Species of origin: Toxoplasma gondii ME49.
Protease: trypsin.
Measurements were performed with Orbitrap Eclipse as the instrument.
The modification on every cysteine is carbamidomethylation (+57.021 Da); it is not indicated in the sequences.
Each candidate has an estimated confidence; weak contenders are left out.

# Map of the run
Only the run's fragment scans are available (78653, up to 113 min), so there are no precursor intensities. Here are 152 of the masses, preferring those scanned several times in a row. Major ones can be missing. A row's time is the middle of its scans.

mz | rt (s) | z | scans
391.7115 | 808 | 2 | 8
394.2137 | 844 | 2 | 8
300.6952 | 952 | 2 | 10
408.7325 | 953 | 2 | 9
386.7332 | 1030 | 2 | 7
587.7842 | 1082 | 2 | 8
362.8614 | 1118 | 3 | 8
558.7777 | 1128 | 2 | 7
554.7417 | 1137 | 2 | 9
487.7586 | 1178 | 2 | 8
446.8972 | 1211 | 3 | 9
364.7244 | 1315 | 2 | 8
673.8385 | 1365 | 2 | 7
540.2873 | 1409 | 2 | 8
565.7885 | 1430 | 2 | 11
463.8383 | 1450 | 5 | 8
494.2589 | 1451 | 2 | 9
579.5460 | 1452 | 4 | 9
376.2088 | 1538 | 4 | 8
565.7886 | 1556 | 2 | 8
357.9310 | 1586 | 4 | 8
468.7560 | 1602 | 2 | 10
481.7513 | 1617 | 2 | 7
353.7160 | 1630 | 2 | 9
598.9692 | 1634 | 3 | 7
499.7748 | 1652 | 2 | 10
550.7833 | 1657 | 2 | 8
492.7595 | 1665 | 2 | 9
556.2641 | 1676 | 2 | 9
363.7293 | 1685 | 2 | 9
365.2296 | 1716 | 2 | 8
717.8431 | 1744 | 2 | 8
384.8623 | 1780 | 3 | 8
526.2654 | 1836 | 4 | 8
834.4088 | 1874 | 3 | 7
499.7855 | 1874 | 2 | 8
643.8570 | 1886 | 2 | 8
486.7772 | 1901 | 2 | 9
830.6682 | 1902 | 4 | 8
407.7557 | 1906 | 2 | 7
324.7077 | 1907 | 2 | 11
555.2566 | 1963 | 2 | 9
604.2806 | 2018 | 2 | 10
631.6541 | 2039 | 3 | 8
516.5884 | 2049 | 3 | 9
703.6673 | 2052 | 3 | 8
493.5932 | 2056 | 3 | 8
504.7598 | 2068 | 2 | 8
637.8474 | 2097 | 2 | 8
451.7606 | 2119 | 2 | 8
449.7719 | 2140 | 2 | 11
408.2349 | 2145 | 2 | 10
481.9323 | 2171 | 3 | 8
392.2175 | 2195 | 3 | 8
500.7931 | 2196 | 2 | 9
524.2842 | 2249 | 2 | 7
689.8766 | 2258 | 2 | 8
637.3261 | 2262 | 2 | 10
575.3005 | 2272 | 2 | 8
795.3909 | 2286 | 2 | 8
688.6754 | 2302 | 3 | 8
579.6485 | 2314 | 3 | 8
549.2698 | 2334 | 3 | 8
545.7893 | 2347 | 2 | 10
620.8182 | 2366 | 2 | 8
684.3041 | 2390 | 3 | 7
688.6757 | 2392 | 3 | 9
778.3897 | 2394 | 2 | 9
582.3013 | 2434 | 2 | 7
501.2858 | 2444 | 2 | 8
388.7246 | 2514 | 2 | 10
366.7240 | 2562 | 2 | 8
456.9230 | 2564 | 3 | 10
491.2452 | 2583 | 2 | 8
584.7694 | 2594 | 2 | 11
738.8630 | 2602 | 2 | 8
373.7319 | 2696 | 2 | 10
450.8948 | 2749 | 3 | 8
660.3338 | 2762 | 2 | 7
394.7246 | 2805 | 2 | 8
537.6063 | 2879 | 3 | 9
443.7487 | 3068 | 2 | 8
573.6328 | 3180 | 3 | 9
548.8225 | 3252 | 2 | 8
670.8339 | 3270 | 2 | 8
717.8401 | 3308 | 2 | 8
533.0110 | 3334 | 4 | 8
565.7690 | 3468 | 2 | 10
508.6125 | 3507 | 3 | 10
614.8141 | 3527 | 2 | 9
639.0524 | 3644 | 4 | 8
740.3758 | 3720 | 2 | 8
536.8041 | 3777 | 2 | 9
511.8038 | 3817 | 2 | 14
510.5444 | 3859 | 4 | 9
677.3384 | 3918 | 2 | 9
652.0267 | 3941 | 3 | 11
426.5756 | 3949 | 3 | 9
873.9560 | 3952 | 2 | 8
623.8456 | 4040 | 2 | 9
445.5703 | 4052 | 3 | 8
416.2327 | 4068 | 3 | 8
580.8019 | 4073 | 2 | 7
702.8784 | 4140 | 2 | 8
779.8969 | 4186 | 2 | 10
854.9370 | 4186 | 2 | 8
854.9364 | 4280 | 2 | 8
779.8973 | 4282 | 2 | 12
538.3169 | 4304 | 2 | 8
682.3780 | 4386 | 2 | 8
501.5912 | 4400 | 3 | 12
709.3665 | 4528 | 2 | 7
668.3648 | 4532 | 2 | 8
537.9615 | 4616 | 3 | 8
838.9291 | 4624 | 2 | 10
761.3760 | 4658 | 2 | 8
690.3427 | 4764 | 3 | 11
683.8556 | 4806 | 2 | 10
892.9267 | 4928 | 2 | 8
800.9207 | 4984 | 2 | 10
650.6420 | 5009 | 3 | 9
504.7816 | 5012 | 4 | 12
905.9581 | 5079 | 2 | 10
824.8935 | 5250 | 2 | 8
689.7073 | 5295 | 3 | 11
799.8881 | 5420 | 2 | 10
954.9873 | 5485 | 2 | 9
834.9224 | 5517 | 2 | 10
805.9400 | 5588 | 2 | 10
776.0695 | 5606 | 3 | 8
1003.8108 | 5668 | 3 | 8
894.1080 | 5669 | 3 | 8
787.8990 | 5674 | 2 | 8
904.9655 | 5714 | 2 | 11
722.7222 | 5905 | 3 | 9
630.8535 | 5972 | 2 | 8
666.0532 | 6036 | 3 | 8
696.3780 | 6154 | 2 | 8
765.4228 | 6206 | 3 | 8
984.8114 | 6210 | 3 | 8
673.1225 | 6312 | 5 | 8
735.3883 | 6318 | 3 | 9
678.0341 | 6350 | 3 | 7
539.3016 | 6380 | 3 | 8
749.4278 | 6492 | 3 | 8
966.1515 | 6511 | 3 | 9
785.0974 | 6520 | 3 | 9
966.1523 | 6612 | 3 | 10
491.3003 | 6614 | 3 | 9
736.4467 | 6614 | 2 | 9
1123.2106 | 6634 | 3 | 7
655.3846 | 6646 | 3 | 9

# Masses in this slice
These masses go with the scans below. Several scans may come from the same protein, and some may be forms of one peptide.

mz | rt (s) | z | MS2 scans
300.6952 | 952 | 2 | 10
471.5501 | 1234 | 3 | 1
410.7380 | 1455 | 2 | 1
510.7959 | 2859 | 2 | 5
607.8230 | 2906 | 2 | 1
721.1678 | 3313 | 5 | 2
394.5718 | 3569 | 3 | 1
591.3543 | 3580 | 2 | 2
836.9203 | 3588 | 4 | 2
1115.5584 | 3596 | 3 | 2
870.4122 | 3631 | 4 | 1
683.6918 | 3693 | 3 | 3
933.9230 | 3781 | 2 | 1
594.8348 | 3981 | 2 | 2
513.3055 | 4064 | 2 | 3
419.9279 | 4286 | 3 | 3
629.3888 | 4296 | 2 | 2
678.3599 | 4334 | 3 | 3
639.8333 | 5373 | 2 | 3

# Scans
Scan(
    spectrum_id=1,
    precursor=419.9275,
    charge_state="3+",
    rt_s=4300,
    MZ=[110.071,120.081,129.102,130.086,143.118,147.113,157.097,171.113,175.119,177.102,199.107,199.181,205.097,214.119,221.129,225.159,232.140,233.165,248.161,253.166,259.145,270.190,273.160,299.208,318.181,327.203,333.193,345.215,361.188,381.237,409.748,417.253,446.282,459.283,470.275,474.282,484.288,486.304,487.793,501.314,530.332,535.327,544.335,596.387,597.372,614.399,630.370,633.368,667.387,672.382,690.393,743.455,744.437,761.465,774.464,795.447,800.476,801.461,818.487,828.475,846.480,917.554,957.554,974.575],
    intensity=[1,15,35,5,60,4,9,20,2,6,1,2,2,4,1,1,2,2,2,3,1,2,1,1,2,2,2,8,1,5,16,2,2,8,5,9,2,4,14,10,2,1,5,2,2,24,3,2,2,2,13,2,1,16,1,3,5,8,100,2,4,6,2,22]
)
Interpretation: GLLGVGFLRPTK, 99%
Fragment ions: 147.113 = y1 | 248.161 = y2 | 345.215 = y3 | 501.314 = y4 | 614.399 = y5 | 761.465 = y6 | 381.237 = y6^2+ | 818.487 = y7 | 409.748 = y7^2+ | 917.554 = y8 | 459.283 = y8^2+ | 974.575 = y9 | 487.793 = y9^2+ | 544.335 = y10^2+ | 171.113 = b2 | 129.102 = y1-18 | 130.086 = y1-17 | 327.203 = y3-18 | 484.288 = y4-17 | 596.387 = y5-18 | 597.372 = y5-17 | 743.455 = y6-18 | 744.437 = y6-17 | 800.476 = y7-18 | 801.461 = y7-17 | 957.554 = y9-17 | 535.327 = y10-18^2+ | 143.118 = a2 | 157.097 = internal GV | 177.102 = internal GF-28 | 199.107 = internal PT | 205.097 = internal GF | 214.119 = internal GVG | 270.190 = internal LR | 318.181 = internal GFL | 361.188 = internal GVGF | 417.253 = internal VGFL | 474.282 = internal GFLR | 120.081 = imm F

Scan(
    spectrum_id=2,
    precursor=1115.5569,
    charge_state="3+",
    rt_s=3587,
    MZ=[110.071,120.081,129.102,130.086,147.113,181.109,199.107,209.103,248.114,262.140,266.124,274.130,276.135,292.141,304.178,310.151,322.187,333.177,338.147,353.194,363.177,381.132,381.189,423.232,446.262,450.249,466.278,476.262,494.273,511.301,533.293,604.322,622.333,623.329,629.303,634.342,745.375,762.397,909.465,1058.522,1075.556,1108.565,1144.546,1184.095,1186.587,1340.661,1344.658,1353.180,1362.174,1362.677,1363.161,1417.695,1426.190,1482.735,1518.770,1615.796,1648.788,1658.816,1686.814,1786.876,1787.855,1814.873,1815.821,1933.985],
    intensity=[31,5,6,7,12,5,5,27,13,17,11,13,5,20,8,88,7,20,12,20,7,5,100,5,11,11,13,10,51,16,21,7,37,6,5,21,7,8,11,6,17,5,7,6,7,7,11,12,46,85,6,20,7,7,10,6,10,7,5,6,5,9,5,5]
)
Interpretation: ATHALQPTGTGSVAFTRPGQGSNAQFQTSLADK, 90%
Fragment ions: 147.113 = y1 | 262.140 = y2 | 333.177 = y3 | 446.262 = y4 | 533.293 = y5 | 634.342 = y6 | 762.397 = y7 | 909.465 = y8 | 1108.565 = y10 | 1648.788 = y16 | 1184.095 = y23^2+ | 1362.174 = y27^2+ | 1482.735 = y29^2+ | 310.151 = b3 | 381.189 = b4 | 494.273 = b5 | 622.333 = b6 | 129.102 = y1-18 | 130.086 = y1-17 | 745.375 = y7-17 | 1786.876 = y17-18 | 1787.855 = y17-17 | 1353.180 = y27-18^2+ | 1417.695 = y28-17^2+ | 292.141 = b3-18 | 363.177 = b4-18 | 476.262 = b5-18 | 604.322 = b6-18 | 353.194 = a4 | 466.278 = a5 | 181.109 = internal HA-28 | 199.107 = internal PT | 209.103 = internal HA | 276.135 = internal QF | 322.187 = internal HAL | 423.232 = internal THAL | 450.249 = internal HALQ | 110.071 = imm H | 120.081 = imm F | 1362.677 = y27^2+ isotope

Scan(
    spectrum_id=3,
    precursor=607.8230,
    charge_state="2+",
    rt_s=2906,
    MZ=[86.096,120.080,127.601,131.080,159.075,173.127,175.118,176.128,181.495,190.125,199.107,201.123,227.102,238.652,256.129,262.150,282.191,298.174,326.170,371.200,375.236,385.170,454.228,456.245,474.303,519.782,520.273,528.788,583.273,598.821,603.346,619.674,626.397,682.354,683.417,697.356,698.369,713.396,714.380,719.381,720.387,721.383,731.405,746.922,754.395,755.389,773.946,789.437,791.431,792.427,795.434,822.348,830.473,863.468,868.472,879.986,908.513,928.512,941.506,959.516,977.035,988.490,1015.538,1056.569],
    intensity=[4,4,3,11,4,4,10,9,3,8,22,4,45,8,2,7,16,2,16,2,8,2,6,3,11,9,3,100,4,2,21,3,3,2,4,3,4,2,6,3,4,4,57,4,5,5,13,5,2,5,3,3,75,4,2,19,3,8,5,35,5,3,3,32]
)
Interpretation: SAPEVQEVLSR, 99%
Fragment ions: 175.118 = y1 | 262.150 = y2 | 375.236 = y3 | 474.303 = y4 | 603.346 = y5 | 731.405 = y6 | 830.473 = y7 | 959.516 = y8 | 1056.569 = y9 | 528.788 = y9^2+ | 159.075 = b2 | 256.129 = b3 | 385.170 = b4 | 713.396 = y6-18 | 714.380 = y6-17 | 941.506 = y8-18 | 519.782 = y9-18^2+ | 520.273 = y9-17^2+ | 131.080 = a2 | 598.821 = parent-18^2+ | 173.127 = internal LS-28 | 199.107 = internal PE-28 | 201.123 = internal LS | 227.102 = internal PE | 326.170 = internal PEV | 454.228 = internal PEVQ | 456.245 = internal VQEV | 583.273 = internal PEVQE | 86.096 = imm L/I

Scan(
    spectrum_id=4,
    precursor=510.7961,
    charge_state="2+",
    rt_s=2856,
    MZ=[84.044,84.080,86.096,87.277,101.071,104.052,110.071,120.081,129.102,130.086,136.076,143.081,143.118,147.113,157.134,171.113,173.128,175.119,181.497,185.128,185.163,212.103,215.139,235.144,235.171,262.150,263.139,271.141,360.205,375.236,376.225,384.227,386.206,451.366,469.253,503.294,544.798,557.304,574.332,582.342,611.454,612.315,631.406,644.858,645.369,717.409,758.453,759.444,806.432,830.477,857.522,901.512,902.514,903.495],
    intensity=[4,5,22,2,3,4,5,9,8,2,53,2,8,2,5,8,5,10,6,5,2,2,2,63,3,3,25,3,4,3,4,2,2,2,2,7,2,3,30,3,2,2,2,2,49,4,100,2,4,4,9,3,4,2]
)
Interpretation: YVLAAQLSR, 99%
Fragment ions: 175.119 = y1 | 262.150 = y2 | 375.236 = y3 | 503.294 = y4 | 574.332 = y5 | 645.369 = y6 | 758.453 = y7 | 857.522 = y8 | 263.139 = b2 | 376.225 = b3 | 759.444 = b7 | 557.304 = y5-17 | 235.144 = a2 | 143.081 = internal AA | 157.134 = internal LA-28 | 185.128 = internal LA | 271.141 = internal AAQ | 384.227 = internal LAAQ | 84.044 = imm Q-17 | 86.096 = imm L/I | 101.071 = imm Q | 136.076 = imm Y

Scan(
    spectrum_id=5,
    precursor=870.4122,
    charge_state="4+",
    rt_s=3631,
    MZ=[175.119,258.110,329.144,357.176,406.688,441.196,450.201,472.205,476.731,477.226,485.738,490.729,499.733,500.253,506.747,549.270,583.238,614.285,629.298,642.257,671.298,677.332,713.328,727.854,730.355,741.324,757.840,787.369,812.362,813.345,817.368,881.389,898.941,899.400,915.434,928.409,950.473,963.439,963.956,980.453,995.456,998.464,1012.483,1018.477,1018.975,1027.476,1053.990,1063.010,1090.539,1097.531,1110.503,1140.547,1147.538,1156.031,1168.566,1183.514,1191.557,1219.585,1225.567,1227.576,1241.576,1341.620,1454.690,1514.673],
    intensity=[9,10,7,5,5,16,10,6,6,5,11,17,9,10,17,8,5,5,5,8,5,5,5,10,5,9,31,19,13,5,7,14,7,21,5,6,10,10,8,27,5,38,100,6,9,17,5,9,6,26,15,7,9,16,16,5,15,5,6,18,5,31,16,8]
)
Interpretation: IM(+15.99)EDHVASVVAGEAQEENVINSQPQGTETSHR, 99%
Fragment ions: 175.119 = y1 | 500.253 = y4 | 629.298 = y5 | 730.355 = y6 | 787.369 = y7 | 915.434 = y8 | 1012.483 = y9 | 506.747 = y9^2+ | 1140.547 = y10 | 1227.576 = y11 | 614.285 = y11^2+ | 1341.620 = y12 | 671.298 = y12^2+ | 1454.690 = y13 | 727.854 = y13^2+ | 898.941 = y16^2+ | 1027.476 = y18^2+ | 1063.010 = y19^2+ | 1156.031 = y21^2+ | 1191.557 = y22^2+ | 642.257 = b5 | 741.324 = b6 | 812.362 = b7 | 406.688 = b7^2+ | 899.400 = b8 | 450.201 = b8^2+ | 998.464 = b9 | 499.733 = b9^2+ | 1097.531 = b10 | 549.270 = b10^2+ | 1168.566 = b11 | 1225.567 = b12 | 713.328 = b14^2+ | 963.439 = b18^2+ | 995.456 = y9-17 | 1018.477 = y18-18^2+ | 1018.975 = y18-17^2+ | 1053.990 = y19-18^2+ | 1147.538 = y21-17^2+ | 881.389 = b8-18 | 441.196 = b8-18^2+ | 980.453 = b9-18 | 490.729 = b9-18^2+ | 258.110 = internal QE | 329.144 = internal EAQ | 357.176 = internal VAGE | 472.205 = internal EENV

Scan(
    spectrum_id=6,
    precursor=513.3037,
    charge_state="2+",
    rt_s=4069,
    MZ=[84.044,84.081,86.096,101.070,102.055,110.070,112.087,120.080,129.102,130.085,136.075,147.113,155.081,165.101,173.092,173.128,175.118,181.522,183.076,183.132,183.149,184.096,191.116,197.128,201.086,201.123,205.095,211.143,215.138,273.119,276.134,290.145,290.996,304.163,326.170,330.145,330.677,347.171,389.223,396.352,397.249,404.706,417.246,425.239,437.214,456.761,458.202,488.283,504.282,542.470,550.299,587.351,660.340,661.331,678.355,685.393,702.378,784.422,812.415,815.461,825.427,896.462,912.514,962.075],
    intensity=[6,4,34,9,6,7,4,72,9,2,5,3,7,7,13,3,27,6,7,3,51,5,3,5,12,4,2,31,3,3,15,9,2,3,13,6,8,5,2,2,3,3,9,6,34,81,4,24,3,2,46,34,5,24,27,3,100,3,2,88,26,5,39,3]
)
Interpretation: LPLDVALER, 99%
Fragment ions: 175.118 = y1 | 304.163 = y2 | 417.246 = y3 | 488.283 = y4 | 587.351 = y5 | 702.378 = y6 | 815.461 = y7 | 912.514 = y8 | 456.761 = y8^2+ | 211.143 = b2 | 183.149 = a2 | 326.170 = internal PLD | 425.239 = internal PLDV | 84.044 = imm E-18 | 86.096 = imm L/I | 102.055 = imm E | 112.087 = imm R-17

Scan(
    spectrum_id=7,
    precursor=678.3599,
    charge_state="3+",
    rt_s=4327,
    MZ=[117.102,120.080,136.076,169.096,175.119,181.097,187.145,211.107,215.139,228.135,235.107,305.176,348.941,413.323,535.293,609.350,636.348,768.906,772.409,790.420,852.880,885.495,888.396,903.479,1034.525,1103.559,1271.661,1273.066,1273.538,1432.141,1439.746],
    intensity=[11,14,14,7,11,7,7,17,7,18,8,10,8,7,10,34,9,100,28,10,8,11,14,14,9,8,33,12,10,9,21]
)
Interpretation: VQPTAPPAPASMLYPSLHR, 99%
Fragment ions: 175.119 = y1 | 609.350 = y5 | 305.176 = y5^2+ | 772.409 = y6 | 885.495 = y7 | 1103.559 = y9 | 1271.661 = y11 | 1439.746 = y13 | 768.906 = y14^2+ | 903.479 = y17^2+ | 228.135 = b2 | 211.107 = b2-17 | 169.096 = internal AP | 136.076 = imm Y

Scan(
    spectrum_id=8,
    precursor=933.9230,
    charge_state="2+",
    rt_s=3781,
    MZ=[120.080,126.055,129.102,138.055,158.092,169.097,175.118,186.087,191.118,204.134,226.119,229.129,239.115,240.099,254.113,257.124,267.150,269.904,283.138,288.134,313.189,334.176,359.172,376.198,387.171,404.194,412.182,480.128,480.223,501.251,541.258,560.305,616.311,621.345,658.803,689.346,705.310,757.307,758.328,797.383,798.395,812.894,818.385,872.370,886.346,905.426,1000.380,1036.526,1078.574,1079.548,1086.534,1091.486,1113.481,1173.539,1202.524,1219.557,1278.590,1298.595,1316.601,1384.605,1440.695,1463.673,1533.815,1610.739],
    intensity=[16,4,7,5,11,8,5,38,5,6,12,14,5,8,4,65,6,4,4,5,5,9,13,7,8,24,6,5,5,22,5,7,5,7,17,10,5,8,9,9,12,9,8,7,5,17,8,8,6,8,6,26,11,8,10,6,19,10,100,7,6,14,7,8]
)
Interpretation: NAAFFPQGESEEENLGK, 90%
Fragment ions: 204.134 = y2 | 560.305 = y5 | 689.346 = y6 | 818.385 = y7 | 905.426 = y8 | 1091.486 = y10 | 1219.557 = y11 | 1316.601 = y12 | 658.803 = y12^2+ | 1463.673 = y13 | 1610.739 = y14 | 186.087 = b2 | 257.124 = b3 | 404.194 = b4 | 129.102 = y1-18 | 1202.524 = y11-17 | 1298.595 = y12-18 | 239.115 = b3-18 | 240.099 = b3-17 | 387.171 = b4-17 | 158.092 = a2 | 229.129 = a3 | 376.198 = a4 | 226.119 = internal PQ | 283.138 = internal PQG | 412.182 = internal PQGE | 120.080 = imm F

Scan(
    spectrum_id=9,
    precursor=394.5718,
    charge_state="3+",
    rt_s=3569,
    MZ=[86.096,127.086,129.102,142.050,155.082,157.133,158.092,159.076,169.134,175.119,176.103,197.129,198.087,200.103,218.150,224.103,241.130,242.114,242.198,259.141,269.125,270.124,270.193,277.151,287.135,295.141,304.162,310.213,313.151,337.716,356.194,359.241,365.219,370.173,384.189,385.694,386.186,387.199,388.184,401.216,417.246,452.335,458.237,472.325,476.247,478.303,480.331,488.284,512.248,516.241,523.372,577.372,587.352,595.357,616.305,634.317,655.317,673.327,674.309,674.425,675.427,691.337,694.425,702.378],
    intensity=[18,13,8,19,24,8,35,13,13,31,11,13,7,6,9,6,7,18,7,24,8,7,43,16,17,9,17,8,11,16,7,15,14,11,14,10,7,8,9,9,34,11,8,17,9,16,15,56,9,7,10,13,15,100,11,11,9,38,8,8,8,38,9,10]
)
Compared with scan 6, the neutral mass is about 156.10 Da heavier. Shared peaks include that scan's y1, y2, y3, y4, y5 and y6.
Interpretation: RLPLDVALER, 99%
Fragment ions: 175.119 = y1 | 304.162 = y2 | 417.246 = y3 | 488.284 = y4 | 587.352 = y5 | 702.378 = y6 | 270.193 = b2 | 480.331 = b4 | 595.357 = b5 | 694.425 = b6 | 158.092 = y1-17 | 287.135 = y2-17 | 127.086 = b2-17^2+ | 242.198 = a2 | 452.335 = a4 | 86.096 = imm L/I

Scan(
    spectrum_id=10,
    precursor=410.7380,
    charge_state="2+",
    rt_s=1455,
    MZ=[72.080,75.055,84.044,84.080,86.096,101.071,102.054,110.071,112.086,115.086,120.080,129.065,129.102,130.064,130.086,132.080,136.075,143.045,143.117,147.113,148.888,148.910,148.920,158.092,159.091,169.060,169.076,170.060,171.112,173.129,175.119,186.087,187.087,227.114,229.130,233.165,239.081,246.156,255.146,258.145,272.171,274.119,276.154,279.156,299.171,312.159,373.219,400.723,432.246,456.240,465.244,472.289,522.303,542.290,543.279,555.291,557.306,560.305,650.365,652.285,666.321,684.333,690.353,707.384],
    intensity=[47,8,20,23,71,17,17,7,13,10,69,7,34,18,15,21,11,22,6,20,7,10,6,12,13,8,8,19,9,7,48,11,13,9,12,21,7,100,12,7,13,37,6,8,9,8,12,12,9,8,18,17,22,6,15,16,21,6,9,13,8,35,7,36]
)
Interpretation: LGQLYAR, 95%
Fragment ions: 175.119 = y1 | 246.156 = y2 | 522.303 = y4 | 650.365 = y5 | 707.384 = y6 | 171.112 = b2 | 299.171 = b3 | 158.092 = y1-17 | 229.130 = y2-17 | 690.353 = y6-17 | 557.306 = b5-18 | 143.117 = a2 | 84.044 = imm Q-17 | 86.096 = imm L/I | 101.071 = imm Q | 112.086 = imm R-17 | 136.075 = imm Y

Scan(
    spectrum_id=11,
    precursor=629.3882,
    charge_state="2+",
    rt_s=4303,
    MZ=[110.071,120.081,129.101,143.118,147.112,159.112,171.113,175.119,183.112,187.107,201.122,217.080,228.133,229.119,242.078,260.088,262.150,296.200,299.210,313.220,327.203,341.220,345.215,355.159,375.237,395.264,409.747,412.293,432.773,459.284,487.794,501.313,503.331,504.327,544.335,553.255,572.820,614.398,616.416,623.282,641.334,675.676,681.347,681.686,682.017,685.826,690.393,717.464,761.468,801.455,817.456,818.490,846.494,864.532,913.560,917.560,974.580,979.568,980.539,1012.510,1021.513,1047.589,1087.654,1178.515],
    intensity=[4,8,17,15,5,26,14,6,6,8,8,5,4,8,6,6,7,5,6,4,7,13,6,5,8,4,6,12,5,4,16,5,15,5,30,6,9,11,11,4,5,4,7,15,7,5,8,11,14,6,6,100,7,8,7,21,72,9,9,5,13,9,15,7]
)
The same neutral mass as scan 1, in a different charge state and at about the same time. Shared peaks include scan 1's y6, y7, y7^2+, y8, y8^2+, y9, y9^2+ and y10^2+.
Interpretation: GLLGVGFLRPTK, 99%
Fragment ions: 147.112 = y1 | 345.215 = y3 | 501.313 = y4 | 614.398 = y5 | 761.468 = y6 | 818.490 = y7 | 409.747 = y7^2+ | 917.560 = y8 | 459.284 = y8^2+ | 974.580 = y9 | 487.794 = y9^2+ | 1087.654 = y10 | 544.335 = y10^2+ | 171.113 = b2 | 341.220 = b4 | 913.560 = b9 | 129.101 = y1-18 | 327.203 = y3-18 | 801.455 = y7-17 | 143.118 = a2 | 120.081 = imm F

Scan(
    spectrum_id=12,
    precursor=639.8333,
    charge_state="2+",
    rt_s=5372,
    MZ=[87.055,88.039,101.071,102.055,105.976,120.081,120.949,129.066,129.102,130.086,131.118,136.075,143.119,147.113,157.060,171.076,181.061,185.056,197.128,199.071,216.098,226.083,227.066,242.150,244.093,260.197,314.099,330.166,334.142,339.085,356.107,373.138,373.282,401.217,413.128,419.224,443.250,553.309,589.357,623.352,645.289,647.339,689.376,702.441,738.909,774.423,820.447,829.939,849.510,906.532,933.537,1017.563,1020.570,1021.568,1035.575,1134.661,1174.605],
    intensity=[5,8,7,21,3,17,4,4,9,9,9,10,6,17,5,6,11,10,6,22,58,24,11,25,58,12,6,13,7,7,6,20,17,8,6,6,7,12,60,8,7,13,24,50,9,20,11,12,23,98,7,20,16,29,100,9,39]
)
Interpretation: NEEGFITDLLK, 99%
Fragment ions: 147.113 = y1 | 260.197 = y2 | 373.282 = y3 | 589.357 = y5 | 702.441 = y6 | 849.510 = y7 | 906.532 = y8 | 1035.575 = y9 | 244.093 = b2 | 373.138 = b3 | 129.102 = y1-18 | 130.086 = y1-17 | 1017.563 = y9-18 | 226.083 = b2-18 | 227.066 = b2-17 | 356.107 = b3-17 | 413.128 = b4-17 | 87.055 = a1 | 216.098 = a2 | 330.166 = internal ITD | 334.142 = internal EGF | 443.250 = internal ITDL | 88.039 = imm D | 102.055 = imm E | 120.081 = imm F

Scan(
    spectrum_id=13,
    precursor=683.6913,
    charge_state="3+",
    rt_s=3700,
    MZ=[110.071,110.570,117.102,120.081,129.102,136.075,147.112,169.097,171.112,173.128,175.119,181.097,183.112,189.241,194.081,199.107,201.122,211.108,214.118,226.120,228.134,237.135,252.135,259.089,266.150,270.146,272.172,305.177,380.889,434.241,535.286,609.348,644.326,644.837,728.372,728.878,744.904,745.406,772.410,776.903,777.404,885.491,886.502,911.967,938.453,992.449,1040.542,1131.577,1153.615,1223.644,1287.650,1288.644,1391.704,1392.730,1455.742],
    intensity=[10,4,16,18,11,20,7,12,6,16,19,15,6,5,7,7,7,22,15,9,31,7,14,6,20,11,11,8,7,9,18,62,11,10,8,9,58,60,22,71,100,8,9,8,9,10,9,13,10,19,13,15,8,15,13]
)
Against scan 7, the neutral mass is about 15.99 Da heavier. Recurring here: scan 7's b2, y1, y5, y5^2+, y6 and y7. Moved by the same mass, divided by the ion's charge: scan 7's y11 to 1287.650, y13 to 1455.742, y14^2+ to 776.903.
Interpretation: VQPTAPPAPASM(+15.99)LYPSLHR, 90%
Fragment ions: 175.119 = y1 | 609.348 = y5 | 305.177 = y5^2+ | 772.410 = y6 | 885.491 = y7 | 1287.650 = y11 | 644.326 = y11^2+ | 1455.742 = y13 | 728.372 = y13^2+ | 776.903 = y14^2+ | 228.134 = b2 | 434.241 = y7-18^2+ | 744.904 = y14-64^2+ | 211.108 = b2-17 | 252.135 = internal PTA-18 | 266.150 = internal APP | 270.146 = internal PTA | 535.286 = internal PTAPPA | 110.071 = imm H | 136.075 = imm Y | 728.878 = y13^2+ isotope | 745.406 = y14-64^2+ isotope | 777.404 = y14^2+ isotope | 1288.644 = y11 isotope

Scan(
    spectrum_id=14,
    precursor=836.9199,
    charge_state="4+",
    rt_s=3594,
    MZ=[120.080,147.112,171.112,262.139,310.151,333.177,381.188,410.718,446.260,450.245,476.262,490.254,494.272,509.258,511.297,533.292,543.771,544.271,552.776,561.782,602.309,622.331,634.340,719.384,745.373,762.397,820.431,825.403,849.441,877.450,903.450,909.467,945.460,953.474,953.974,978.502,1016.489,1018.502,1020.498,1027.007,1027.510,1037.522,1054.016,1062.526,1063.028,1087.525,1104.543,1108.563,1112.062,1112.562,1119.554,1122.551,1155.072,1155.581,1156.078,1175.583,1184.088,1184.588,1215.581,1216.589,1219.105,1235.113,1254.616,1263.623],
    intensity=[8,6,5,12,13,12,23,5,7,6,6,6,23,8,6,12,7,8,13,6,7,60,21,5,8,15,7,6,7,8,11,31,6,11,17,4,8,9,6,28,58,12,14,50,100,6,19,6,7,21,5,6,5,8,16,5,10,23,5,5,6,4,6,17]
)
The same neutral mass as scan 2, in a different charge state and at about the same time. Recurring here: that scan's y3, y4, y5, y6, y7, y8, y10 and y23^2+.
Interpretation: ATHALQPTGTGSVAFTRPGQGSNAQFQTSLADK, 99%
Fragment ions: 147.112 = y1 | 262.139 = y2 | 333.177 = y3 | 446.260 = y4 | 533.292 = y5 | 634.340 = y6 | 762.397 = y7 | 909.467 = y8 | 1037.522 = y9 | 1108.563 = y10 | 953.474 = y18^2+ | 1027.007 = y19^2+ | 1062.526 = y20^2+ | 1112.062 = y21^2+ | 1155.581 = y22^2+ | 1184.088 = y23^2+ | 310.151 = b3 | 381.188 = b4 | 494.272 = b5 | 622.331 = b6 | 719.384 = b7 | 820.431 = b8 | 410.718 = b8^2+ | 877.450 = b9 | 978.502 = b10 | 1122.551 = b12 | 561.782 = b12^2+ | 745.373 = y7-17 | 1020.498 = y9-17 | 1054.016 = y20-17^2+ | 1175.583 = y23-17^2+ | 1254.616 = y25-17^2+ | 476.262 = b5-18 | 509.258 = b11-18^2+ | 1104.543 = b12-18 | 552.776 = b12-18^2+ | 171.112 = internal VA | 450.245 = internal HALQ | 120.080 = imm F | 953.974 = y18^2+ isotope | 1027.510 = y19^2+ isotope | 1063.028 = y20^2+ isotope | 1156.078 = y22^2+ isotope | 1184.588 = y23^2+ isotope

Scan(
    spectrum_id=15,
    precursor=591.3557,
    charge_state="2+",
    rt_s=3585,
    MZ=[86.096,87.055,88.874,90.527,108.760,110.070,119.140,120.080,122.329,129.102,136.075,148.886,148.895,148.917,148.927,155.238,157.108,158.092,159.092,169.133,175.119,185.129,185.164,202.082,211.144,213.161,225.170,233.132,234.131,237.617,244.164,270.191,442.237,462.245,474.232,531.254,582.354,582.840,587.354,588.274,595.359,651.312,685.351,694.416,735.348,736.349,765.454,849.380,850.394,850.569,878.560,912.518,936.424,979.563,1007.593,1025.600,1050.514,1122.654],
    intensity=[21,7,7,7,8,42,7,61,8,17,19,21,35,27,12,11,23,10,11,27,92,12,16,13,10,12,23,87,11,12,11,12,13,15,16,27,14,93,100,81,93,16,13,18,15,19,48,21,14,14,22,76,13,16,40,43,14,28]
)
Same neutral mass as scan 9, in a different charge state and at about the same time. Shared peaks include scan 9's b2, b5, b6, y1 and y5.
Interpretation: RLPLDVALER, 99%
Fragment ions: 175.119 = y1 | 587.354 = y5 | 912.518 = y8 | 1025.600 = y9 | 270.191 = b2 | 595.359 = b5 | 694.416 = b6 | 765.454 = b7 | 878.560 = b8 | 1007.593 = b9 | 157.108 = y1-18 | 158.092 = y1-17 | 685.351 = y6-17 | 582.354 = parent-18^2+ | 582.840 = parent-17^2+ | 185.129 = internal AL | 211.144 = internal LP | 86.096 = imm L/I
Probably mixed in: M(+15.99)LPLHNLSNFGGPSDR (3+), giving 474.232 = y4 | 531.254 = y5 | 588.274 = y6 | 735.348 = y7 | 936.424 = y9

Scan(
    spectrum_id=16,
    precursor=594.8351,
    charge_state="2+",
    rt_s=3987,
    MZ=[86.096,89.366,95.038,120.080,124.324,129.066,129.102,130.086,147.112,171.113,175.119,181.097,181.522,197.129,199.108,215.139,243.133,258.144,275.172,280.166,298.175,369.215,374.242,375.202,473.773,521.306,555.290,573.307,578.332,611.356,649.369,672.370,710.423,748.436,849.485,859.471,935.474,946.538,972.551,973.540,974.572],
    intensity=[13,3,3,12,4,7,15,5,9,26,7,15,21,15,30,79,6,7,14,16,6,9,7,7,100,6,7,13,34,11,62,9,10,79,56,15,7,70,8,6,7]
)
Interpretation: EIPTVAGFVQK, 99%
Fragment ions: 147.112 = y1 | 275.172 = y2 | 374.242 = y3 | 521.306 = y4 | 578.332 = y5 | 649.369 = y6 | 748.436 = y7 | 849.485 = y8 | 946.538 = y9 | 473.773 = y9^2+ | 243.133 = b2 | 129.102 = y1-18 | 130.086 = y1-17 | 258.144 = y2-17 | 215.139 = a2 | 129.066 = internal AG | 171.113 = internal VA | 181.097 = internal PT-18 | 199.108 = internal PT | 280.166 = internal PTV-18 | 298.175 = internal PTV | 369.215 = internal PTVA | 375.202 = internal FVQ | 573.307 = internal PTVAGF | 86.096 = imm L/I | 120.080 = imm F

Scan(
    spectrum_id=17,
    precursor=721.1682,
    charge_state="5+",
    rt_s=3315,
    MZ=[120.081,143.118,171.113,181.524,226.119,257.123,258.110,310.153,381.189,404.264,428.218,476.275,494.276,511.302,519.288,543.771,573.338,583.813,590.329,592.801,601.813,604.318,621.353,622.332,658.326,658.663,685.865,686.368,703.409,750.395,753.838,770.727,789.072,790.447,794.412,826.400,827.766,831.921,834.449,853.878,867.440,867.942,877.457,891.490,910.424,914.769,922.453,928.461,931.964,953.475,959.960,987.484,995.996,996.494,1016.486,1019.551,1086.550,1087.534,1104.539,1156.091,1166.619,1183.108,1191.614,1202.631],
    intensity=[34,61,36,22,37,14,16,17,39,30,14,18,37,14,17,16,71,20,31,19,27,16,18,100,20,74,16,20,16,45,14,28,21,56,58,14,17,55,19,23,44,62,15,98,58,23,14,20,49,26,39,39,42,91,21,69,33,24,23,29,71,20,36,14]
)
Against scan 14, the neutral mass is about 257.15 Da heavier. Shared peaks include that scan's b3, b4, b5, b6 and b9. Shifted by that mass: that scan's y1 to 404.264 (y3 here), y2 to 519.288 (y4 here), y3 to 590.329 (y5 here), y4 to 703.409 (y6 here), y5 to 790.447 (y7 here).
Interpretation: ATHALQPTGTGSVAFTRPGQGSNAQFQTSLADKTR, 90%
Fragment ions: 404.264 = y3 | 519.288 = y4 | 590.329 = y5 | 703.409 = y6 | 790.447 = y7 | 891.490 = y8 | 1019.551 = y9 | 1166.619 = y10 | 583.813 = y10^2+ | 953.475 = y18^2+ | 770.727 = y21^3+ | 794.412 = y22^3+ | 310.153 = b3 | 381.189 = b4 | 494.276 = b5 | 622.332 = b6 | 877.457 = b9 | 867.440 = y16-18^2+ | 604.318 = b6-18 | 1104.539 = b12-18 | 120.081 = imm F | 867.942 = y16-18^2+ isotope

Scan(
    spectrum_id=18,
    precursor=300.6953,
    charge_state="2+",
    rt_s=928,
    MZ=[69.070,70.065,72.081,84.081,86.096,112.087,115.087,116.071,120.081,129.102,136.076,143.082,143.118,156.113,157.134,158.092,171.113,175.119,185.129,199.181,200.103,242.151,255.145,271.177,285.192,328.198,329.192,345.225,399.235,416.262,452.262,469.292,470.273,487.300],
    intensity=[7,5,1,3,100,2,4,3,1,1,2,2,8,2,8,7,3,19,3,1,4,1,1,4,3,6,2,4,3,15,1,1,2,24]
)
Interpretation: unassigned

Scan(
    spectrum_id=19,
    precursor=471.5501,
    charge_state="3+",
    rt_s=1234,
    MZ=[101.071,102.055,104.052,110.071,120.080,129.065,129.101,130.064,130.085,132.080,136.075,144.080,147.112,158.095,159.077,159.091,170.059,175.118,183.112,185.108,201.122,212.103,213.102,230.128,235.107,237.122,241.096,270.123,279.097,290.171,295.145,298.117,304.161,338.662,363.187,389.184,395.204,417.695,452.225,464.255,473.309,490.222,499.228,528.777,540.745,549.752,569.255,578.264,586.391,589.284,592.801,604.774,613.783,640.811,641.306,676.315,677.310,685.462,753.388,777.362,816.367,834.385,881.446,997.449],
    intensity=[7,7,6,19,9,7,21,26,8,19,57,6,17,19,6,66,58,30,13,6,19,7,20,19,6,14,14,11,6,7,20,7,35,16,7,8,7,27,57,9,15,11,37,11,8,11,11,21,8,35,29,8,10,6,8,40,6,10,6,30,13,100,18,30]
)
Interpretation: WAGTYGTSHGGYR, 99%
Fragment ions: 175.118 = y1 | 395.204 = y3 | 452.225 = y4 | 589.284 = y5 | 295.145 = y5^2+ | 676.315 = y6 | 338.662 = y6^2+ | 777.362 = y7 | 389.184 = y7^2+ | 834.385 = y8 | 417.695 = y8^2+ | 997.449 = y9 | 499.228 = y9^2+ | 549.752 = y10^2+ | 578.264 = y11^2+ | 613.783 = y12^2+ | 158.095 = y1-17 | 816.367 = y8-18 | 490.222 = y9-18^2+ | 540.745 = y10-18^2+ | 569.255 = y11-18^2+ | 604.774 = y12-18^2+ | 230.128 = a2 | 101.071 = internal AG-28 | 129.065 = internal AG | 159.077 = internal GT | 110.071 = imm H | 136.075 = imm Y | 159.091 = imm W

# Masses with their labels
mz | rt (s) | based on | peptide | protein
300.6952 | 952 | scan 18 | unknown | -
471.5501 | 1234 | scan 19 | WAGTYGTSHGGYR | GRA14
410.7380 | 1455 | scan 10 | LGQLYAR | FAD binding domain-containing protein (A0A125YYB3)
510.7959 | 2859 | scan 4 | YVLAAQLSR | GRA14
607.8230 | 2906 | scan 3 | SAPEVQEVLSR | GRA14
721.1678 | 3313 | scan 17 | ATHALQPTGTGSVAFTRPGQGSNAQFQTSLADKTR | Transmembrane protein (A0A125YSJ0)
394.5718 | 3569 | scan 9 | RLPLDVALER | GRA14
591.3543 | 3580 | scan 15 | RLPLDVALER | GRA14
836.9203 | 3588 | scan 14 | ATHALQPTGTGSVAFTRPGQGSNAQFQTSLADK | Transmembrane protein (A0A125YSJ0)
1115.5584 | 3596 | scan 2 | ATHALQPTGTGSVAFTRPGQGSNAQFQTSLADK | Transmembrane protein (A0A125YSJ0)
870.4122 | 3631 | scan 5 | IM(+15.99)EDHVASVVAGEAQEENVINSQPQGTETSHR | GRA14
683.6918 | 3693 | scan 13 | VQPTAPPAPASM(+15.99)LYPSLHR | GRA14
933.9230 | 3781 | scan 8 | NAAFFPQGESEEENLGK | FAD binding domain-containing protein (A0A125YYB3)
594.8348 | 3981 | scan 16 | EIPTVAGFVQK | GRA14
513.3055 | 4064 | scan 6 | LPLDVALER | GRA14
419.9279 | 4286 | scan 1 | GLLGVGFLRPTK | Transmembrane protein (A0A125YSJ0)
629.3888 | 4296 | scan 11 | GLLGVGFLRPTK | Transmembrane protein (A0A125YSJ0)
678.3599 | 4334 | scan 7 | VQPTAPPAPASMLYPSLHR | GRA14
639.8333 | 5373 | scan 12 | NEEGFITDLLK | GRA14

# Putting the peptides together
- Scans 1, 2, 11, 14 and 17: 3 peptides of Transmembrane protein (TGME49_310360, A0A125YSJ0). These scans cover residues 92-138 of its 224 residues.
- Scans 3, 4, 5, 6, 7, 9, 12, 13, 15, 16 and 19: 9 peptides of Dense granule protein GRA14 (GRA14, A0A125YK96). These scans cover residues 90-99, 105-124, 145-166, 232-263 and 369-400 of its 408 residues.
- Scans 8 and 10: 2 peptides of FAD binding domain-containing protein (TGME49_232540, A0A125YYB3). These scans cover residues 671-677 and 679-695 of its 1204 residues.